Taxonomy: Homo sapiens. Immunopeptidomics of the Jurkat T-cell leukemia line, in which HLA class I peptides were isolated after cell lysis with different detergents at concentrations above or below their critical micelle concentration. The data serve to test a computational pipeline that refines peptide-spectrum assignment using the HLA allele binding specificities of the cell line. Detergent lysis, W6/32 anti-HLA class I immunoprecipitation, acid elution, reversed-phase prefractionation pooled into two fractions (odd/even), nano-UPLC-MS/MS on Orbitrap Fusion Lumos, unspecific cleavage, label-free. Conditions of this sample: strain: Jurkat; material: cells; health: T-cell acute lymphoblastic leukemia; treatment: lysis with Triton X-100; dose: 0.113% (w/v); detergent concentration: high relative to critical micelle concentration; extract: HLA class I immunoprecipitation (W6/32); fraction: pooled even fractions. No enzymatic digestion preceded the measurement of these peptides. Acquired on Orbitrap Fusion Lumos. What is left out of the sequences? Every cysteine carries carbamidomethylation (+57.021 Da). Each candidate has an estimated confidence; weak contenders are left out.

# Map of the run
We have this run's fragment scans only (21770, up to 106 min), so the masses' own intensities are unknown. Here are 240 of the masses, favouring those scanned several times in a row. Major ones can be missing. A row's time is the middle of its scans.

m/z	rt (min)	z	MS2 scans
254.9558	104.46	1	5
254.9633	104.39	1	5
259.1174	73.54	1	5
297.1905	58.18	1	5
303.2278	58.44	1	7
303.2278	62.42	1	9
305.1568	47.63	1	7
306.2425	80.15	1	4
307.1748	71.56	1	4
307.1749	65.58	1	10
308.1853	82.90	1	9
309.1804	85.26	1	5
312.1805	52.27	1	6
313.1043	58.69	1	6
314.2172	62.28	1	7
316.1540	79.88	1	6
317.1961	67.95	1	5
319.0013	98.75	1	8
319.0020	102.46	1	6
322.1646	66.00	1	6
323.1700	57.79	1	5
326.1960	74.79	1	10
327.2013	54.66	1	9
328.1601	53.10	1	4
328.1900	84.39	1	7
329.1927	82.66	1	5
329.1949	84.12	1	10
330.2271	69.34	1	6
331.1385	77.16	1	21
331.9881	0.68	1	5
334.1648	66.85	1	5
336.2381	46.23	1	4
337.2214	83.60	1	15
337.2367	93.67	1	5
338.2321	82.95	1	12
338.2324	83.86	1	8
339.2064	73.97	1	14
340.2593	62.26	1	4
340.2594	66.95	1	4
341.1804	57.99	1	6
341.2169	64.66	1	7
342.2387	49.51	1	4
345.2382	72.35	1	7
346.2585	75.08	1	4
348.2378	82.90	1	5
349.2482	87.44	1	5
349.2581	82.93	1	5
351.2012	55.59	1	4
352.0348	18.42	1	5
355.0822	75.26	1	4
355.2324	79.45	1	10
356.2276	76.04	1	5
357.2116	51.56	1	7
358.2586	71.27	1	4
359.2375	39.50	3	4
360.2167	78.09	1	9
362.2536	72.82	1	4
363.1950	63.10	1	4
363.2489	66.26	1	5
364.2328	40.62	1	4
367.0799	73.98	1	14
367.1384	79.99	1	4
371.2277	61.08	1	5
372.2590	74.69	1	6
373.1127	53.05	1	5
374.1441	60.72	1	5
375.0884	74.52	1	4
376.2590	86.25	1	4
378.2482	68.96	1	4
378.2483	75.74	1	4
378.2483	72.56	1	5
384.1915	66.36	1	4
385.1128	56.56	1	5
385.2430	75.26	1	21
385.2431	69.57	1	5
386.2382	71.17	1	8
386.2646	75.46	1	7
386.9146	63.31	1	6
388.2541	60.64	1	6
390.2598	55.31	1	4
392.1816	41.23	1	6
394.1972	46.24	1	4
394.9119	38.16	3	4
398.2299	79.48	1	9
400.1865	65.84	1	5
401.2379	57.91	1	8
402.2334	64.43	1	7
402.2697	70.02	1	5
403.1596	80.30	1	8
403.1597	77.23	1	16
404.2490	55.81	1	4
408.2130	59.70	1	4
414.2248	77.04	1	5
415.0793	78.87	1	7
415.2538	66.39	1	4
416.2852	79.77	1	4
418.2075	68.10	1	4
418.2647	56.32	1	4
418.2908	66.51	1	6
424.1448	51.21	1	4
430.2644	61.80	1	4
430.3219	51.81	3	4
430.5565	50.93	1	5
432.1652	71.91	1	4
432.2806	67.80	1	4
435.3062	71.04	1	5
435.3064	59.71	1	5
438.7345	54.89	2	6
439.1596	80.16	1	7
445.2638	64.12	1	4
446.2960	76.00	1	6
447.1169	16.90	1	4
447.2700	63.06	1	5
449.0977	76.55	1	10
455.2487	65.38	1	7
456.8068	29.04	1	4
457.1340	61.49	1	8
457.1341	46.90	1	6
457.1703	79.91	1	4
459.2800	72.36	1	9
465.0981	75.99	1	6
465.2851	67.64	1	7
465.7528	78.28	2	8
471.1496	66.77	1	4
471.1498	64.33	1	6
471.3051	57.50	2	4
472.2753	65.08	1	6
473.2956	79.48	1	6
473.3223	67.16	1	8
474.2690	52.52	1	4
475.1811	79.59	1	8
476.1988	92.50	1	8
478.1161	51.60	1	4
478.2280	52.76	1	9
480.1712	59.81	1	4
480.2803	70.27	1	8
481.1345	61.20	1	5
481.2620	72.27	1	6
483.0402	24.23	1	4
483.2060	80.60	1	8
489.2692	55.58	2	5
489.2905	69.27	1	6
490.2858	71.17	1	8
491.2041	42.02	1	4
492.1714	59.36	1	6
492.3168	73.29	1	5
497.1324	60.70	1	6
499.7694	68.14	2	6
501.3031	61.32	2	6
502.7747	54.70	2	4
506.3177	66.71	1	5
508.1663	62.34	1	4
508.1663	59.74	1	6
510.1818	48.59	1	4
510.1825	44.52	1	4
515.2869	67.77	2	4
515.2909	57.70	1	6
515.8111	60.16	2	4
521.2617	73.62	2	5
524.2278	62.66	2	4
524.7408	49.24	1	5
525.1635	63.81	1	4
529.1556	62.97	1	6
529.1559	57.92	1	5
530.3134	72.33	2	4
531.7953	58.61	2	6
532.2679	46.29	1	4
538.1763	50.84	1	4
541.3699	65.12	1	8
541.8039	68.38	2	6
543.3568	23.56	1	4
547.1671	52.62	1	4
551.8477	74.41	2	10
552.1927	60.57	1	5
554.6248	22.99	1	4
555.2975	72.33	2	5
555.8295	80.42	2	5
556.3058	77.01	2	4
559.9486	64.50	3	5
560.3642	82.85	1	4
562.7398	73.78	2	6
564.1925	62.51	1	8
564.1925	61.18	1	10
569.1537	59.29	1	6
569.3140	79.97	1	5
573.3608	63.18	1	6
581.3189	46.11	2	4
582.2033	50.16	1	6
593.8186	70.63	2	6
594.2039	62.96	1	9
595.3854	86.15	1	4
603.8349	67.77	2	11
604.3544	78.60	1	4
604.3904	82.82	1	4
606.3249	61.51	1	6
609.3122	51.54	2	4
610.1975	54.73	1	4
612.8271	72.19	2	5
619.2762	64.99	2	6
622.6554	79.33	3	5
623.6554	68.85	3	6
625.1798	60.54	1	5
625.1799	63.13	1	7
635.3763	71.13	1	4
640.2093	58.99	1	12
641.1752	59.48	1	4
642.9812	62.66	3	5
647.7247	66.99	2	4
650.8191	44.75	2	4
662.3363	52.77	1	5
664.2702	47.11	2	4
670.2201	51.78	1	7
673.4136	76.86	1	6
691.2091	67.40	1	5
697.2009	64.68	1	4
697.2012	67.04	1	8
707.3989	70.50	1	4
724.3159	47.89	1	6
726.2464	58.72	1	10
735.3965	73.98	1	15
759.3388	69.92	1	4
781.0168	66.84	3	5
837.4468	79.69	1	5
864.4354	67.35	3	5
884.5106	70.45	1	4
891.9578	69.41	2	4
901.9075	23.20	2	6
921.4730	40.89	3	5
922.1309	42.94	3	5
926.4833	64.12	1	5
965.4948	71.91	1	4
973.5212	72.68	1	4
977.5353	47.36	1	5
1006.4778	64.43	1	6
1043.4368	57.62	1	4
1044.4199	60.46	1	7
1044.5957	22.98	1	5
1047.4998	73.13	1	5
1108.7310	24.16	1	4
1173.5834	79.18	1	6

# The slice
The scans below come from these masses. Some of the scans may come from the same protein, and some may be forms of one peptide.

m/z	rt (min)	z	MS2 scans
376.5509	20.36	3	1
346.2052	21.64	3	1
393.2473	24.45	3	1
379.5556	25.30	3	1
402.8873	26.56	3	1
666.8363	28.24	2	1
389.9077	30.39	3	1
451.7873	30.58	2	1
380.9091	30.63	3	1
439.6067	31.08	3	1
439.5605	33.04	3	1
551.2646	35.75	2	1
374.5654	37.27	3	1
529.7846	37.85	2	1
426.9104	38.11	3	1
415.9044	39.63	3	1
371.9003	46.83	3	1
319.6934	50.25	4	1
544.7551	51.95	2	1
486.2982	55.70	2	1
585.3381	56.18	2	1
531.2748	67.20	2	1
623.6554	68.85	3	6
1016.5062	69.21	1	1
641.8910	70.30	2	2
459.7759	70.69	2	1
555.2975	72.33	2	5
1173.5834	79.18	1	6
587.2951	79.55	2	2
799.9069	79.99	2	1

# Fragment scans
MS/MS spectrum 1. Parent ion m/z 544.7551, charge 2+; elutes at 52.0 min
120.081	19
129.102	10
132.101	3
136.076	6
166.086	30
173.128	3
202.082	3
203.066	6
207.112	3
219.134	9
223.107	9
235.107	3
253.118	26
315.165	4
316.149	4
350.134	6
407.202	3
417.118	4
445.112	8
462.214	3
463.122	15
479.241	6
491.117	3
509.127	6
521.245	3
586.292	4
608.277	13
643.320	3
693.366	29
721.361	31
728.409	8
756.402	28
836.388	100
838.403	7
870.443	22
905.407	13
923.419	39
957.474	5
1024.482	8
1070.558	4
Explained peaks: [(166.086, "y1 +F"), (253.118, "y2 +S"), (838.403, "y7"), (407.202, "b3 +SYR"), (521.245, "b4 +N"), (608.277, "b5 +S"), (721.361, "b6 +L"), (836.388, "b7 +D"), (923.419, "b8 +S"), (462.214, "b8++"), (235.107, "y2-H2O"), (350.134, "y3-H2O"), (905.407, "b8-H2O"), (223.107, "a2"), (693.366, "a6"), (202.082, "NS internal"), (203.066, "DS internal"), (315.165, "NSL internal"), (316.149, "SLD internal"), (120.081, "imm F"), (136.076, "imm Y")]
Peptide: SYRNSLDSF
Probability: 99%
From: DBIRD complex subunit ZNF326 (ZNF326, Q5BKZ1)

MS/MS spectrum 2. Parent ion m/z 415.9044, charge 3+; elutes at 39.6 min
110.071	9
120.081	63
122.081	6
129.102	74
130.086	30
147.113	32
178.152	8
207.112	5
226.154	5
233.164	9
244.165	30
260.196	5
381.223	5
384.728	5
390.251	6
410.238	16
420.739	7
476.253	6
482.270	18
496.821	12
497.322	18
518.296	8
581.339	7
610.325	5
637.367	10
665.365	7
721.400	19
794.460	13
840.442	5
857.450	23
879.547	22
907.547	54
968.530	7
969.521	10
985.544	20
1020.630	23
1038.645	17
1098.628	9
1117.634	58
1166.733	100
Explained peaks: [(147.113, "y1 +K"), (244.165, "y2 +P"), (381.223, "y3 +H"), (482.270, "y4 +T"), (581.339, "y5 +V"), (857.450, "y7 +EF"), (985.544, "y8 +K"), (1098.628, "y9 +L"), (518.296, "b4"), (665.365, "b5 +F"), (129.102, "y1-H2O"), (130.086, "y1-NH3"), (226.154, "y2-H2O"), (233.164, "a2"), (637.367, "a5"), (110.071, "imm H"), (120.081, "imm F")]
Peptide: FLKEFVTHPK
Probability: 99%
From: Cytosol aminopeptidase (LAP3, P28838)

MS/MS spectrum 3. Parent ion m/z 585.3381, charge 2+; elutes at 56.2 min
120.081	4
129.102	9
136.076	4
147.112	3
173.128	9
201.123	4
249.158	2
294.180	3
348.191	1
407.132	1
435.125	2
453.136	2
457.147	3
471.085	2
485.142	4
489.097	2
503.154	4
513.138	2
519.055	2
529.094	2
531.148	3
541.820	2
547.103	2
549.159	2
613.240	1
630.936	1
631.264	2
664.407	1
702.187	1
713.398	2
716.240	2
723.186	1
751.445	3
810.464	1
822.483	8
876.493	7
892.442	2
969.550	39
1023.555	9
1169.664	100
Explained peaks: [(147.112, "y1 +K"), (294.180, "y2 +F"), (664.407, "y5 +RTL"), (751.445, "y6 +S"), (822.483, "y7 +A"), (969.550, "y8 +F"), (541.820, "y9++ +L"), (201.123, "b2 +SL"), (348.191, "b3 +F"), (876.493, "b8"), (1023.555, "b9 +F"), (129.102, "y1-H2O"), (173.128, "a2"), (1169.664, "parent"), (120.081, "imm F")]
Peptide: SLFASRTLFK
Probability: 99%
From: Nuclear pore complex protein Nup205 (NUP205, Q92621)

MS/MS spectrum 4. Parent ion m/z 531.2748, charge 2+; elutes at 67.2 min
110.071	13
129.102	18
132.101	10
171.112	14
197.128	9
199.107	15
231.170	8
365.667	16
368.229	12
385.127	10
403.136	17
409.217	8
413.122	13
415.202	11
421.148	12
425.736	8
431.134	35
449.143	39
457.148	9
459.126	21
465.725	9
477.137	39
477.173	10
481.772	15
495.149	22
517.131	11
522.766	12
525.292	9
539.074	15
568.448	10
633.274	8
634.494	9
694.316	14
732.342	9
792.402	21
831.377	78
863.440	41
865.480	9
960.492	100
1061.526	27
Explained peaks: [(132.101, "y1 +L"), (231.170, "y2 +V"), (368.229, "y3 +H"), (792.402, "y6 +NYF"), (863.440, "y7 +A"), (960.492, "y8 +P"), (199.107, "b2 +TP"), (694.316, "b6"), (831.377, "b7 +H"), (465.725, "b8++ +V"), (171.112, "a2"), (110.071, "imm H")]
Peptide: TPANYFHVL
Probability: 99%
From: 2-oxoglutarate dehydrogenase-like, mitochondrial (OGDHL, Q9ULD0)

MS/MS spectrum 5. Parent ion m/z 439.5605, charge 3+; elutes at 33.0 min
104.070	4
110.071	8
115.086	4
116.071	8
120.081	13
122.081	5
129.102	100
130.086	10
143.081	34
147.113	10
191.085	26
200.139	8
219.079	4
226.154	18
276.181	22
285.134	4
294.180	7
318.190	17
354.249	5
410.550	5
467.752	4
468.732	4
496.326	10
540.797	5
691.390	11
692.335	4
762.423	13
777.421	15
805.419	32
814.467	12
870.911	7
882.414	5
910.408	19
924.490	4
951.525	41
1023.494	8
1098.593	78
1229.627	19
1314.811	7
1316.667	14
Explained peaks: [(147.113, "y1 +K"), (294.180, "y2 +F"), (814.467, "y6"), (951.525, "y7 +H"), (1098.593, "y8 +F"), (1229.627, "y9 +M"), (410.550, "y9+++"), (219.079, "b2 +SM"), (910.408, "b7"), (1023.494, "b8 +L"), (129.102, "y1-H2O"), (130.086, "y1-NH3"), (467.752, "y7-NH3++"), (191.085, "a2"), (882.414, "a7"), (1316.667, "parent"), (285.134, "FH internal"), (110.071, "imm H"), (120.081, "imm F")]
Peptide: SMFHNRHLFK
Probability: 99%
From: Protein arginine N-methyltransferase 1 (PRMT1, Q99873)

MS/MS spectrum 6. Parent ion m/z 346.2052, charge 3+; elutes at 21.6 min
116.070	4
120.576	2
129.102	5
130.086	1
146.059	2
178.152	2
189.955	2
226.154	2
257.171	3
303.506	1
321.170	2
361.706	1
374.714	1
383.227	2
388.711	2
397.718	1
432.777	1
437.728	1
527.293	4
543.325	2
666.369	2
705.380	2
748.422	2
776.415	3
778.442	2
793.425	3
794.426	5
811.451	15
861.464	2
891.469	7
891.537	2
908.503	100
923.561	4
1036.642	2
Explained peaks: [(116.070, "y1 +P"), (527.293, "y5"), (811.451, "y7 +QR"), (908.503, "y8 +P"), (303.506, "y8+++"), (226.154, "b2 +KP"), (666.369, "y6-NH3"), (794.426, "y7-NH3"), (397.718, "y7-NH3++"), (891.469, "y8-NH3")]
Peptide: KPQRPRSAP
Probability: 99%
From: F-BAR domain only protein 1 (FCHO1, O14526)

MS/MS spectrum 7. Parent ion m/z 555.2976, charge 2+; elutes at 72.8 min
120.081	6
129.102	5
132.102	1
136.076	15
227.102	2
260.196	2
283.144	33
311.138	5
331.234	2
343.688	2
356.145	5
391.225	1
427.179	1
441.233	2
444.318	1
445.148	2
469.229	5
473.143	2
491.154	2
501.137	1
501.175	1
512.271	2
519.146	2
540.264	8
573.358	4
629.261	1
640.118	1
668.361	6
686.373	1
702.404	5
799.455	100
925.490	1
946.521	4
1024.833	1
Explained peaks: [(132.102, "y1 +L"), (260.196, "y2 +K"), (331.234, "y3 +A"), (444.318, "y4 +I"), (573.358, "y5 +E"), (702.404, "y6 +E"), (799.455, "y7 +P"), (946.521, "y8 +F"), (311.138, "b2 +YF"), (391.225, "y7-H2O++"), (283.144, "a2"), (227.102, "PE internal"), (356.145, "PEE internal"), (469.229, "PEEI internal"), (540.264, "PEEIA internal"), (668.361, "PEEIAK internal"), (120.081, "imm F"), (136.076, "imm Y")]
Peptide: YFPEEIAKL
Probability: 99%
From: Membrane-bound transcription factor site-1 protease (MBTPS1, Q14703)

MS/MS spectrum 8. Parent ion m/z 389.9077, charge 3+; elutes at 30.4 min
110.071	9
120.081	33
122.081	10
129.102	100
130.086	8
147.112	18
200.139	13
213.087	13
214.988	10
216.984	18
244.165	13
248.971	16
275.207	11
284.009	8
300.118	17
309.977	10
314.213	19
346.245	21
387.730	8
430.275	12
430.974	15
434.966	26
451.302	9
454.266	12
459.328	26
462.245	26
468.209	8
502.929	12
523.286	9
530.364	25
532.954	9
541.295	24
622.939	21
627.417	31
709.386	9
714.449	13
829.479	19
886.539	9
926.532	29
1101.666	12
Explained peaks: [(147.112, "y1 +K"), (275.207, "y2 +K"), (346.245, "y3 +A"), (459.328, "y4 +L"), (530.364, "y5 +A"), (627.417, "y6 +P"), (314.213, "y6++"), (714.449, "y7 +S"), (829.479, "y8 +D"), (926.532, "y9 +P"), (454.266, "b4"), (541.295, "b5 +S"), (709.386, "b7 +PA"), (129.102, "y1-H2O"), (130.086, "y1-NH3"), (523.286, "b5-H2O"), (300.118, "PDS internal"), (468.209, "PDSPA internal")]
Peptide: KLPDSPALAKK
Probability: 99%
From: Stromal interaction molecule 1 (STIM1, Q13586)

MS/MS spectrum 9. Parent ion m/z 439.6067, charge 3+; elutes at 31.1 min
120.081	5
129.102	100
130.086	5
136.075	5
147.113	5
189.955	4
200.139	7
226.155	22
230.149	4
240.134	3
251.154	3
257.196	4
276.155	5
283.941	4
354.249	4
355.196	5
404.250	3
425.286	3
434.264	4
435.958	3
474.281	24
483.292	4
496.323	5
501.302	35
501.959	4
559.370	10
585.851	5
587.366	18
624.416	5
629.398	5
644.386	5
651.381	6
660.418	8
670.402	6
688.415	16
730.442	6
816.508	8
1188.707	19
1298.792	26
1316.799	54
Explained peaks: [(147.113, "y1 +K"), (276.155, "y2 +E"), (404.250, "y3 +K"), (501.302, "y4 +P"), (251.154, "y4++"), (629.398, "y5 +K"), (730.442, "y6 +T"), (474.281, "b4"), (587.366, "b5 +L"), (688.415, "b6 +T"), (816.508, "b7 +K"), (585.851, "b10++ +PKE"), (129.102, "y1-H2O"), (130.086, "y1-NH3"), (483.292, "y4-H2O"), (670.402, "b6-H2O"), (559.370, "a5"), (660.418, "a6"), (1316.799, "parent"), (354.249, "KPK internal"), (355.196, "PKE internal"), (120.081, "imm F")]
Peptide: RLFGLTKPKEK
Probability: 99%
From: A-kinase anchor protein 13 (AKAP13, Q12802)

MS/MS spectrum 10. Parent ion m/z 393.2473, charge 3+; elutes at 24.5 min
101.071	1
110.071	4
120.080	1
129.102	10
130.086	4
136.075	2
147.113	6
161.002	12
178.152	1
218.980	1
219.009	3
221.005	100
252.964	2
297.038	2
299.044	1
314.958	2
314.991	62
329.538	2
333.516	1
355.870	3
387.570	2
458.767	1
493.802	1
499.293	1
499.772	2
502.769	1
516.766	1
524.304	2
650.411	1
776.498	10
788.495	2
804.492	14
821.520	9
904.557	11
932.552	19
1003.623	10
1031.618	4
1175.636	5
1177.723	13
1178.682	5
Explained peaks: [(147.113, "y1 +K"), (804.492, "b6"), (932.552, "b7 +Q"), (1031.618, "b8 +V"), (129.102, "y1-H2O"), (130.086, "y1-NH3"), (650.411, "b5-NH3"), (776.498, "a6"), (904.557, "a7"), (1003.623, "a8"), (387.570, "parent-NH3+++"), (1177.723, "parent"), (101.071, "imm Q"), (110.071, "imm H")]
Peptide: RIRLQHQVK
Probability: 90%
From: TATA-binding protein-associated factor 172 (BTAF1, O14981)

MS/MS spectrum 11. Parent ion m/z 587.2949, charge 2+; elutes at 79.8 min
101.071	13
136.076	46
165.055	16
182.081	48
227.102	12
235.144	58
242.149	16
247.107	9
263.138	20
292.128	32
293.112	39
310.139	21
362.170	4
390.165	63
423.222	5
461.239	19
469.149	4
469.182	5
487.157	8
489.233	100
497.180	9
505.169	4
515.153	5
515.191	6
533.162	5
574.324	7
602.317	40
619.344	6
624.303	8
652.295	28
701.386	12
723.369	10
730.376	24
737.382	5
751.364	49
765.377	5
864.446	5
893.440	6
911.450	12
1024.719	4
Explained peaks: [(182.081, "y1 +Y"), (310.139, "y2 +Q"), (423.222, "y3 +I"), (911.450, "y7"), (263.138, "b2 +VY"), (489.233, "b4 +PE"), (652.295, "b5 +Y"), (751.364, "b6 +V"), (864.446, "b7 +I"), (292.128, "y2-H2O"), (293.112, "y2-NH3"), (893.440, "y7-H2O"), (235.144, "a2"), (461.239, "a4"), (624.303, "a5"), (723.369, "a6"), (227.102, "PE internal"), (242.149, "IQ internal"), (390.165, "YPE internal"), (602.317, "PEYVI internal"), (730.376, "PEYVIQ internal"), (101.071, "imm Q"), (136.076, "imm Y")]
Peptide: VYPEYVIQY
Probability: 99%
From: Protein mono-ADP-ribosyltransferase PARP12 (PARP12, Q9H0J9)

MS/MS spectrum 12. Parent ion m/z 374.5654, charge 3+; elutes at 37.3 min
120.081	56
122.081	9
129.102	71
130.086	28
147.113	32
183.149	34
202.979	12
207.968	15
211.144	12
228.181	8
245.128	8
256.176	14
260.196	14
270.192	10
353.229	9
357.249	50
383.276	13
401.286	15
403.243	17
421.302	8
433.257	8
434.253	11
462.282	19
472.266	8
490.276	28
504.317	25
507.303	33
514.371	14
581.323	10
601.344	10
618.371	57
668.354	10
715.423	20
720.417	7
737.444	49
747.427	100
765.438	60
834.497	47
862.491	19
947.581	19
Explained peaks: [(147.113, "y1 +K"), (260.196, "y2 +I"), (357.249, "y3 +P"), (504.317, "y4 +F"), (256.176, "b2 +RV"), (403.243, "b3 +F"), (490.276, "b4 +S"), (618.371, "b5 +K"), (765.438, "b6 +F"), (862.491, "b7 +P"), (129.102, "y1-H2O"), (130.086, "y1-NH3"), (120.081, "b2-NH3++"), (472.266, "b4-H2O"), (601.344, "b5-NH3"), (747.427, "b6-H2O"), (228.181, "a2"), (462.282, "a4"), (737.444, "a6"), (834.497, "a7"), (183.149, "PI-CO internal"), (211.144, "PI internal"), (245.128, "FP internal")]
Peptide: RVFSKFPIK
Probability: 99%
From: Receptor-type tyrosine-protein phosphatase C (PTPRC, P08575)

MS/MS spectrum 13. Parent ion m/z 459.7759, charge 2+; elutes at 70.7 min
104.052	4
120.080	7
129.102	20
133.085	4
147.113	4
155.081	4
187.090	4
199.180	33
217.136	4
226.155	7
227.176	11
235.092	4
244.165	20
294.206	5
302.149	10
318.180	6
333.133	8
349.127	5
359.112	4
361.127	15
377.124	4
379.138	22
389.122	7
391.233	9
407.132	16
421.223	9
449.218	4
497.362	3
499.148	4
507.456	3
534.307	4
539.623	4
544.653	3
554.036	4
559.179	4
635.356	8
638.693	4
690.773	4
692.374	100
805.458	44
Explained peaks: [(147.113, "y1 +K"), (244.165, "y2 +P"), (391.233, "y3 +F"), (635.356, "y5 +PF"), (318.180, "y5++"), (692.374, "y6 +G"), (805.458, "y7 +L"), (227.176, "b2 +IL"), (129.102, "y1-H2O"), (226.155, "y2-H2O"), (199.180, "a2"), (155.081, "GP internal"), (302.149, "GPF internal"), (449.218, "GPFF internal"), (120.080, "imm F")]
Peptide: ILGPFFPK
Probability: 95%
From: MFS-type transporter SLC18B1 (SLC18B1, Q6NT16)

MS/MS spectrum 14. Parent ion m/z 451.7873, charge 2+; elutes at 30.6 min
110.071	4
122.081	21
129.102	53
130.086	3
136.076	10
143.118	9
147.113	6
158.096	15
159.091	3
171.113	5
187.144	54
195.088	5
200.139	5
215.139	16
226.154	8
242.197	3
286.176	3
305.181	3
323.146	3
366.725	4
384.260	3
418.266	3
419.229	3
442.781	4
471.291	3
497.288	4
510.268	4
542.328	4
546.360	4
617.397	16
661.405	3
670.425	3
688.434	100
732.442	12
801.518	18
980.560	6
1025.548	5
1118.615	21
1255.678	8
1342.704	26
Explained peaks: [(147.113, "y1 +K"), (305.181, "y3 +SA"), (418.266, "y4 +L"), (546.360, "y5 +K"), (617.397, "y6 +A"), (688.434, "y7 +A"), (801.518, "y8 +L"), (215.139, "b2 +TL"), (286.176, "b3 +A"), (129.102, "y1-H2O"), (130.086, "y1-NH3"), (200.139, "y2-H2O"), (670.425, "y7-H2O"), (187.144, "a2"), (442.781, "parent-H2O++"), (384.260, "LAAK internal")]
Peptide: TLAAKLSAK
Probability: 98%
From: Fanconi anemia group J protein (BRIP1, Q9BX63)

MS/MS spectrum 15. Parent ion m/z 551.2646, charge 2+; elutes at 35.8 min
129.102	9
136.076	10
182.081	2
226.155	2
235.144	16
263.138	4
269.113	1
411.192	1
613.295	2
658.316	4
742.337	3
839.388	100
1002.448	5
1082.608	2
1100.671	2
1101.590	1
Explained peaks: [(182.081, "y1 +Y"), (269.113, "y2 +S"), (613.295, "y5 +RST"), (742.337, "y6 +E"), (839.388, "y7 +P"), (1002.448, "y8 +Y"), (263.138, "b2 +VY"), (411.192, "y7-H2O++"), (235.144, "a2"), (658.316, "PERSTS internal"), (136.076, "imm Y")]
Peptide: VYPERSTSY
Probability: 99%
From: Serine/arginine-rich splicing factor 9 (SRSF9, Q13242)

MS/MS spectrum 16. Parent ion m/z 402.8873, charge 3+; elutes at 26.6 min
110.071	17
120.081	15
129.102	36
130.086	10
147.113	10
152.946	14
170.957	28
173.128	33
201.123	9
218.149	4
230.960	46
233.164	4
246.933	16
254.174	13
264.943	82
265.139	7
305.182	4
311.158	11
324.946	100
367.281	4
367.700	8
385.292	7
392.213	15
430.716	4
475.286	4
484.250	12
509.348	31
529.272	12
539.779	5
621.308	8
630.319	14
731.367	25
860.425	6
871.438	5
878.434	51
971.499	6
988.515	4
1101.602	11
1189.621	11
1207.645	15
Explained peaks: [(147.113, "y1 +K"), (218.149, "y2 +A"), (305.182, "y3 +S"), (392.213, "y4 +S"), (529.272, "y5 +H"), (265.139, "y5++"), (630.319, "y6 +T"), (731.367, "y7 +T"), (878.434, "y8 +F"), (539.779, "y10++ +SL"), (129.102, "y1-H2O"), (130.086, "y1-NH3"), (201.123, "y2-NH3"), (860.425, "y8-H2O"), (430.716, "y8-H2O++"), (971.499, "b9-H2O"), (110.071, "imm H"), (120.081, "imm F")]
Peptide: KSLFTTHSSAK
Probability: 99%
From: Replication termination factor 2 (RTF2, Q9BY42)

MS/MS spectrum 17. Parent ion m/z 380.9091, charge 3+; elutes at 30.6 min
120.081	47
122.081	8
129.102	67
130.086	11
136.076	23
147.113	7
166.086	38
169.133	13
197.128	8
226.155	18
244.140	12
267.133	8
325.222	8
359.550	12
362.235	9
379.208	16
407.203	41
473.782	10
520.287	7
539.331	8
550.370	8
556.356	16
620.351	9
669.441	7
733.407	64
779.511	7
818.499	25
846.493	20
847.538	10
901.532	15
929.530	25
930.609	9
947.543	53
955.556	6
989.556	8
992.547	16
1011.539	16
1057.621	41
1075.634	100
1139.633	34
Explained peaks: [(166.086, "y1 +F"), (267.133, "y2 +T"), (226.155, "b2 +KP"), (550.370, "b5 +KPV"), (120.081, "imm F")]
Peptide: KPKPVKPVTF
Probability: 90%
From: CDK-activating kinase assembly factor MAT1 (MNAT1, P51948)

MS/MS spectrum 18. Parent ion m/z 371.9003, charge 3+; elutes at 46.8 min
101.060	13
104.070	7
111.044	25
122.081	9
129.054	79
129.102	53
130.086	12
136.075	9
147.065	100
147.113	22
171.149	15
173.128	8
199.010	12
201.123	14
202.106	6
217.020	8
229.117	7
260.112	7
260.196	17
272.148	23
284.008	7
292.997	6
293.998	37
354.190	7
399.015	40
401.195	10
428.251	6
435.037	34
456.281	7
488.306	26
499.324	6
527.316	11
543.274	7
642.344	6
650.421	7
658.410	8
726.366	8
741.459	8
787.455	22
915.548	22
Explained peaks: [(147.113, "y1 +K"), (260.196, "y2 +L"), (488.306, "y4 +DI"), (658.410, "y6 +AV"), (787.455, "y7 +E"), (915.548, "y8 +K"), (456.281, "b4"), (527.316, "b5 +A"), (129.102, "y1-H2O"), (130.086, "y1-NH3"), (171.149, "a2"), (499.324, "a5"), (428.251, "VKEA internal")]
Peptide: VVKEAVDILK
Probability: 99%
From: Adenosine deaminase (ADA, P00813)

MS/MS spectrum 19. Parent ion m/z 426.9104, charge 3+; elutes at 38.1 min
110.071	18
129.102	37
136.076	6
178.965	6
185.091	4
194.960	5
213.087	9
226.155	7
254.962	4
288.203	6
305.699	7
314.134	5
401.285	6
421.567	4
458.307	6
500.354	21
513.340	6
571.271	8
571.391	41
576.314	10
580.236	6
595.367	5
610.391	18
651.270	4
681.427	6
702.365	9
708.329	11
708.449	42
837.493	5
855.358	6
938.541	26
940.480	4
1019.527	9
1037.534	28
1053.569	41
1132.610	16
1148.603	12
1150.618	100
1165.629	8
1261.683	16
Explained peaks: [(288.203, "y2 +RL"), (401.285, "y3 +I"), (500.354, "y4 +V"), (571.391, "y5 +A"), (708.449, "y6 +H"), (837.493, "y7 +E"), (938.541, "y8 +T"), (1053.569, "y9 +D"), (1150.618, "y10 +P"), (226.155, "b2 +KP"), (571.271, "b5 +DTE"), (708.329, "b6 +H"), (1132.610, "y10-H2O"), (185.091, "PD-CO internal"), (213.087, "PD internal"), (314.134, "PDT internal"), (580.236, "PDTEH internal"), (651.270, "PDTEHA internal"), (110.071, "imm H")]
Peptide: KPDTEHAVIRL
Probability: 99%
From: Adenosine deaminase (ADA, P00813)

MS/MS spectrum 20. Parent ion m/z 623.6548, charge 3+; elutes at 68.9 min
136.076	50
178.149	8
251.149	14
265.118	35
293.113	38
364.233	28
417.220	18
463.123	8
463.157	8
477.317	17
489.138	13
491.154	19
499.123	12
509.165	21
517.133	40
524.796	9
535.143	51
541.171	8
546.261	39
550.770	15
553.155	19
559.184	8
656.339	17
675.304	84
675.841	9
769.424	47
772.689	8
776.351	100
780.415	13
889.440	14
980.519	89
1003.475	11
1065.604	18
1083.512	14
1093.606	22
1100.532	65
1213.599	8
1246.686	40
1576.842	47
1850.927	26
Explained peaks: [(417.220, "y3 +QRN"), (546.261, "y4 +E"), (675.304, "y5 +E"), (776.351, "y6 +T"), (889.440, "y7 +L"), (1003.475, "y8 +N"), (1100.532, "y9 +P"), (550.770, "y9++"), (675.841, "y11++ +HL"), (1576.842, "y13 +IL"), (293.113, "b2 +YE"), (656.339, "b5 +ILH"), (769.424, "b6 +L"), (980.519, "b8 +PN"), (1093.606, "b9 +L"), (1083.512, "y9-NH3"), (780.415, "y13-NH3++"), (265.118, "a2"), (1065.604, "a9"), (251.149, "LH internal"), (364.233, "ILH internal"), (477.317, "ILHL internal"), (136.076, "imm Y")]
Peptide: YEILHLPNLTEEQRN
Probability: 99%
From: Immunoglobulin G-binding protein A (spa, P38507, Staphylococcus aureus), a common contaminant

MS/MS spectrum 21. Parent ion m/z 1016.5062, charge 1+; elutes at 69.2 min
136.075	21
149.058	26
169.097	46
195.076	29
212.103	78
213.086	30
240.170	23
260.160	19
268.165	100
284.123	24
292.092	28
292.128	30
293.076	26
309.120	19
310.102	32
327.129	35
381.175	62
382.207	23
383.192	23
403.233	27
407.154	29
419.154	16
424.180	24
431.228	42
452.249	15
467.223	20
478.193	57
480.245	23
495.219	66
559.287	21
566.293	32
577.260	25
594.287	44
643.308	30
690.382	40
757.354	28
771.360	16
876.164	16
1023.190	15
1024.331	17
Explained peaks: [(260.160, "y2 +QL"), (690.382, "y6"), (212.103, "b2 +NP"), (327.129, "b3 +D"), (424.180, "b4 +P"), (495.219, "b5 +A"), (594.287, "b6 +V"), (757.354, "b7 +Y"), (407.154, "b4-NH3"), (478.193, "b5-NH3"), (577.260, "b6-NH3"), (467.223, "a5"), (566.293, "a6"), (268.165, "PAV internal"), (284.123, "DPA internal"), (381.175, "PDPA internal"), (383.192, "DPAV internal"), (431.228, "PAVY internal"), (480.245, "PDPAV internal"), (559.287, "PAVYQ internal"), (643.308, "PDPAVY internal"), (136.075, "imm Y")]
Peptide: NPDPAVYQL
Probability: 99%
From: T cell receptor alpha chain constant (TRAC, P01848) (or a close relative)

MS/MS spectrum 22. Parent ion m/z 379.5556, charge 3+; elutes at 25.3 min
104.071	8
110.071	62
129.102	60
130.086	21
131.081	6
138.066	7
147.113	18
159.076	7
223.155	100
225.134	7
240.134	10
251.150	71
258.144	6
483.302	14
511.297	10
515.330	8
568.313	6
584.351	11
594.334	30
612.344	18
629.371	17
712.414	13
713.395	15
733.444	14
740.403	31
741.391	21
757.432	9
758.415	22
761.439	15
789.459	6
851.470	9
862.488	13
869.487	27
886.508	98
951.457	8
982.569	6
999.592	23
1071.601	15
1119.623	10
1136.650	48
Explained peaks: [(147.113, "y1 +K"), (789.459, "y7"), (886.508, "y8 +P"), (999.592, "y9 +L"), (251.150, "b2 +HL"), (761.439, "b7"), (862.488, "b8 +T"), (129.102, "y1-H2O"), (130.086, "y1-NH3"), (258.144, "y2-NH3"), (869.487, "y8-NH3"), (982.569, "y9-NH3"), (223.155, "a2"), (733.444, "a7"), (1136.650, "parent"), (511.297, "PSRGI internal"), (612.344, "PSRGIT internal"), (110.071, "imm H")]
Peptide: HLPSRGITQK
Probability: 99%
From: Nuclear pore complex protein Nup205 (NUP205, Q92621)

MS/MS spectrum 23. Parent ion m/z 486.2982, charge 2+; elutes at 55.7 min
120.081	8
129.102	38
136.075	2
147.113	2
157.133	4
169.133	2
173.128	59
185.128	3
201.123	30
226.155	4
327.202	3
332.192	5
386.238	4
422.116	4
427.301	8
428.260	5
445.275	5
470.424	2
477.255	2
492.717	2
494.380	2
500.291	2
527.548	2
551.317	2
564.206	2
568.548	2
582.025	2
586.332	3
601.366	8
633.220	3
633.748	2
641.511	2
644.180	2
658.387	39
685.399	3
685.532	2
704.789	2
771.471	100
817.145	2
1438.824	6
Explained peaks: [(147.113, "y1 +K"), (332.192, "y3 +GQ"), (445.275, "y4 +L"), (601.366, "y6 +GV"), (658.387, "y7 +G"), (771.471, "y8 +L"), (386.238, "y8++"), (201.123, "b2 +TV"), (129.102, "y1-H2O"), (173.128, "a2"), (327.202, "VLGG internal")]
Peptide: TVLGGVLGQK
Probability: 99%
From: Adenylate cyclase type 3 (ADCY3, O60266)

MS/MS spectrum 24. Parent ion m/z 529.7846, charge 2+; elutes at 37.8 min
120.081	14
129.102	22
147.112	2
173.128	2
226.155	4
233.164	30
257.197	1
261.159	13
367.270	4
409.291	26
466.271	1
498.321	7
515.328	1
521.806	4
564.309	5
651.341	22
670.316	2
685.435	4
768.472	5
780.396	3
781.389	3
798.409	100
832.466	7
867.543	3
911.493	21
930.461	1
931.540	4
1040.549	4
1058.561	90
Explained peaks: [(147.112, "y1 +K"), (564.309, "y5"), (651.341, "y6 +S"), (798.409, "y7 +F"), (911.493, "y8 +L"), (261.159, "b2 +FL"), (129.102, "y1-H2O"), (780.396, "y7-H2O"), (781.389, "y7-NH3"), (233.164, "a2"), (1058.561, "parent"), (120.081, "imm F")]
Peptide: FLFSSRSSK
Probability: 99%
From: MOB kinase activator 1A (MOB1A, Q9H8S9)

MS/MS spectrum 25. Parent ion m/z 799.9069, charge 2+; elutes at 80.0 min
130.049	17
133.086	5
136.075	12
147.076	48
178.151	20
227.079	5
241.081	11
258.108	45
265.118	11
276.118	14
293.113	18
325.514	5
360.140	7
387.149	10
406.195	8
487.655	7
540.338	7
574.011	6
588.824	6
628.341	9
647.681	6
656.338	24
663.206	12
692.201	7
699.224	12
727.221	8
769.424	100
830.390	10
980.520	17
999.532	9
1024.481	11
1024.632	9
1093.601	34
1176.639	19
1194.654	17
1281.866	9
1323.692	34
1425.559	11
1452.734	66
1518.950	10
Compared with scan 20, the neutral mass is about 270.14 Da lighter. The peaks in common include that scan's b2, b5, b6, b8 and b9. Shifted by that mass: that scan's y3 to 147.076 (y1 here), y4 to 276.118 (y2 here), y9 to 830.390 (y7 here).
Explained peaks: [(147.076, "y1 +Q"), (276.118, "y2 +E"), (830.390, "y7"), (293.113, "b2 +YE"), (406.195, "b3 +I"), (656.338, "b5 +LH"), (769.424, "b6 +L"), (980.520, "b8 +PN"), (1093.601, "b9 +L"), (1194.654, "b10 +T"), (1323.692, "b11 +E"), (1452.734, "b12 +E"), (130.049, "y1-NH3"), (258.108, "y2-H2O"), (387.149, "y3-H2O"), (1176.639, "b10-H2O"), (588.824, "b10-H2O++"), (265.118, "a2"), (628.341, "a5"), (360.140, "TEE internal"), (136.075, "imm Y")]
Peptide: YEILHLPNLTEEQ
Probability: 99%
From: Immunoglobulin G-binding protein A (spa, P38507, Staphylococcus aureus), a common contaminant

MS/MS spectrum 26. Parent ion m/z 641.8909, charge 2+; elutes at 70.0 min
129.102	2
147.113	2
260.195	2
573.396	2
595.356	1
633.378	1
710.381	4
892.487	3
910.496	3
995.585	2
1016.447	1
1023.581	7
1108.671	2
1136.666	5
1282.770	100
Explained peaks: [(147.113, "y1 +K"), (260.195, "y2 +L"), (573.396, "y5 +LSL"), (595.356, "b5"), (710.381, "b6 +D"), (910.496, "b8 +LS"), (1023.581, "b9 +L"), (1136.666, "b10 +L"), (129.102, "y1-H2O"), (892.487, "b8-H2O"), (995.585, "a9"), (1108.671, "a10"), (633.378, "parent-NH3++"), (1282.770, "parent")]
Peptide: RLIPDDLSLLK
Probability: 99%
From: NFATC2-interacting protein (NFATC2IP, Q8NCF5)

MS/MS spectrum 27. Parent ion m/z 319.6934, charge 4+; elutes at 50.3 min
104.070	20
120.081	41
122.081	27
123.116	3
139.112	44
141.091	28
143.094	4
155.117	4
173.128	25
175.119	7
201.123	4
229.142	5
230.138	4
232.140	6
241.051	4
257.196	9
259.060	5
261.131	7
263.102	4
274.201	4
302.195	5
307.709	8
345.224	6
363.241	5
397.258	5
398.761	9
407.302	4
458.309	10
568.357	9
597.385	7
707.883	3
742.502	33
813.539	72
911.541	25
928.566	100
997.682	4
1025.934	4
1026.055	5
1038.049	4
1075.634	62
Explained peaks: [(175.119, "y1 +R"), (232.140, "y2 +G"), (345.224, "y3 +I"), (458.309, "y4 +L"), (307.709, "y5++ +R"), (742.502, "y6 +K"), (813.539, "y7 +A"), (928.566, "y8 +D"), (1075.634, "y9 +F"), (201.123, "b2 +TV"), (597.385, "y5-NH3"), (363.241, "y6-NH3++"), (398.761, "y7-NH3++"), (911.541, "y8-NH3"), (173.128, "a2"), (263.102, "FD internal"), (120.081, "imm F")]
Peptide: TVFDAKRLIGR
Probability: 99%
From: Heat shock cognate 71 kDa protein (HSPA8, P11142) (or a close relative)

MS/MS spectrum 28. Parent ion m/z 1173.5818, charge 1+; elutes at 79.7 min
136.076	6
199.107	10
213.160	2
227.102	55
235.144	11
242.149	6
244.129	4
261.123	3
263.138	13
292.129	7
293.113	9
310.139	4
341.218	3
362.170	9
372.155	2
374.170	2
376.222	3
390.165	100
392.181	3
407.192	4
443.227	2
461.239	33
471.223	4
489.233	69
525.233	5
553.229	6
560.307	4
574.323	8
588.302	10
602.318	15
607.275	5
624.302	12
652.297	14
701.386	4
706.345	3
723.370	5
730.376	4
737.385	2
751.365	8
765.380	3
Same neutral mass as scan 11, in a different charge state and at about the same time. Shared peaks include that scan's b2, b4, b5, b6 and y2.
Explained peaks: [(310.139, "y2 +QY"), (263.138, "b2 +VY"), (489.233, "b4 +PE"), (652.297, "b5 +Y"), (751.365, "b6 +V"), (292.129, "y2-H2O"), (471.223, "b4-H2O"), (235.144, "a2"), (461.239, "a4"), (624.302, "a5"), (723.370, "a6"), (341.218, "VIQ internal"), (372.155, "YPE-H2O internal"), (374.170, "EYV-H2O internal"), (376.222, "YVI internal"), (390.165, "YPE internal"), (392.181, "EYV internal"), (553.229, "YPEY internal"), (602.318, "PEYVI internal"), (730.376, "PEYVIQ internal"), (136.076, "imm Y")]
Peptide: VYPEYVIQY
Probability: 99%
From: Protein mono-ADP-ribosyltransferase PARP12 (PARP12, Q9H0J9)

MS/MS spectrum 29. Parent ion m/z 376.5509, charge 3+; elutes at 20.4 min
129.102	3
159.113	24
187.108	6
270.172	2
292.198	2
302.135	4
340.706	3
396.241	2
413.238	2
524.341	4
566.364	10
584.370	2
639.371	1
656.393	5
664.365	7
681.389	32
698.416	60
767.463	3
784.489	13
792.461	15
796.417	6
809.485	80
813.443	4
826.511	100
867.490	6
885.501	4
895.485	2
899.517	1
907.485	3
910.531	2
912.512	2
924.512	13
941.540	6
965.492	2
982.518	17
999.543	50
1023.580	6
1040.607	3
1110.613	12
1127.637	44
Explained peaks: [(826.511, "y6"), (941.540, "y7 +D"), (1040.607, "y8 +V"), (187.108, "b2 +SV"), (302.135, "b3 +D"), (867.490, "b7"), (129.102, "y1-H2O"), (809.485, "y6-NH3"), (924.512, "y7-NH3"), (1023.580, "y8-NH3"), (159.113, "a2"), (1127.637, "parent"), (566.364, "PRRR internal")]
Peptide: SVDPRRRNK
Probability: 99%
From: Large ribosomal subunit protein eL13 (RPL13, P26373)

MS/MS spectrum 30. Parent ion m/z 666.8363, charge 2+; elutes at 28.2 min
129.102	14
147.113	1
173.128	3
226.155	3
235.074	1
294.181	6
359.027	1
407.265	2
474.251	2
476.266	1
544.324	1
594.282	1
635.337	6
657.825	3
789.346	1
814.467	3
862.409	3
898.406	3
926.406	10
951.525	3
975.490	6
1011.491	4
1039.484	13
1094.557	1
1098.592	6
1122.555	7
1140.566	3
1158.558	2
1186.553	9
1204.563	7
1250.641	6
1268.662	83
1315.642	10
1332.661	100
Against scan 5, this peptide measures about 16.00 Da heavier. Recurring here: that scan's y1, y2, y6, y7 and y8. Moved by the same mass: that scan's b2 to 235.074, b7 to 926.406, b8 to 1039.484.
Explained peaks: [(147.113, "y1 +K"), (294.181, "y2 +F"), (407.265, "y3 +L"), (544.324, "y4 +H"), (814.467, "y6 +NR"), (951.525, "y7 +H"), (476.266, "y7++"), (1098.592, "y8 +F"), (235.074, "b2 +SM(ox)"), (789.346, "b6"), (926.406, "b7 +H"), (1039.484, "b8 +L"), (1186.553, "b9 +F"), (129.102, "y1-H2O"), (862.409, "b7-CH4SO"), (975.490, "b8-CH4SO"), (1122.555, "b9-CH4SO"), (898.406, "a7"), (1011.491, "a8"), (1158.558, "a9"), (657.825, "parent-H2O++"), (1332.661, "parent")]
Peptide: SM(ox)FHNRHLFK
Probability: 99%
From: Protein arginine N-methyltransferase 1 (PRMT1, Q99873)

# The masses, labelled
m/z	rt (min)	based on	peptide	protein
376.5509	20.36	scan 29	SVDPRRRNK	RPL13
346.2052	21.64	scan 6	KPQRPRSAP	FCHO1
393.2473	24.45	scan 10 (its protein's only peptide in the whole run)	RIRLQHQVK	BTAF1 (rests on one peptide)
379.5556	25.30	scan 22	HLPSRGITQK	NUP205
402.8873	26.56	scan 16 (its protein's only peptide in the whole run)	KSLFTTHSSAK	RTF2 (rests on one peptide)
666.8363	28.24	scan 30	SM(ox)FHNRHLFK	PRMT1
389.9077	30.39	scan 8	KLPDSPALAKK	STIM1
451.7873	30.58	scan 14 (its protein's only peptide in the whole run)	TLAAKLSAK	BRIP1 (rests on one peptide)
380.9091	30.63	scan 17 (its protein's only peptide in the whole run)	KPKPVKPVTF	MNAT1 (rests on one peptide)
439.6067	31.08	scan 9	RLFGLTKPKEK	AKAP13
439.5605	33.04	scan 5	SMFHNRHLFK	PRMT1
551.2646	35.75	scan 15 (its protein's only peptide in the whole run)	VYPERSTSY	SRSF9 (rests on one peptide)
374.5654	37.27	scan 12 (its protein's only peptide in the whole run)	RVFSKFPIK	PTPRC (rests on one peptide)
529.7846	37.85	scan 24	FLFSSRSSK	MOB1A
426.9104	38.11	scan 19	KPDTEHAVIRL	ADA
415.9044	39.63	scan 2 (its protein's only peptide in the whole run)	FLKEFVTHPK	LAP3 (rests on one peptide)
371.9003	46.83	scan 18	VVKEAVDILK	ADA
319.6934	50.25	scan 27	TVFDAKRLIGR	HSPA8 (or a close relative)
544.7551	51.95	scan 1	SYRNSLDSF	ZNF326
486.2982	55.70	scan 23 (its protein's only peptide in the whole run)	TVLGGVLGQK	ADCY3 (rests on one peptide)
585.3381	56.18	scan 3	SLFASRTLFK	NUP205
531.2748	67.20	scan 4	TPANYFHVL	OGDHL
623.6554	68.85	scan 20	YEILHLPNLTEEQRN	spa of Staphylococcus aureus, a contaminant
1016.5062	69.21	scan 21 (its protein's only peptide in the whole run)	NPDPAVYQL	TRAC (or a close relative) (rests on one peptide)
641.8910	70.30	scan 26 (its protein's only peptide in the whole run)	RLIPDDLSLLK	NFATC2IP (rests on one peptide)
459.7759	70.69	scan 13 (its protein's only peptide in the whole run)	ILGPFFPK	SLC18B1 (rests on one peptide)
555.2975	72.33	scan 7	YFPEEIAKL	MBTPS1
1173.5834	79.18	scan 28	VYPEYVIQY	PARP12
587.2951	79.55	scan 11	VYPEYVIQY	PARP12
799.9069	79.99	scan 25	YEILHLPNLTEEQ	spa of Staphylococcus aureus, a contaminant

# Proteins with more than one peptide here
- Scans 3 and 22: 2 peptides of Nuclear pore complex protein Nup205 (NUP205, Q92621). These scans cover residues 583-592 and 1923-1932 of its 2012 residues.
- Scans 18 and 19: 2 peptides of Adenosine deaminase (ADA, P00813). These scans cover residues 223-232 and 273-283 of its 363 residues.
- Scans 20 and 25: 2 peptides of Immunoglobulin G-binding protein A (spa, P38507, Staphylococcus aureus), a common contaminant. These scans cover residues 283-297 of its 508 residues.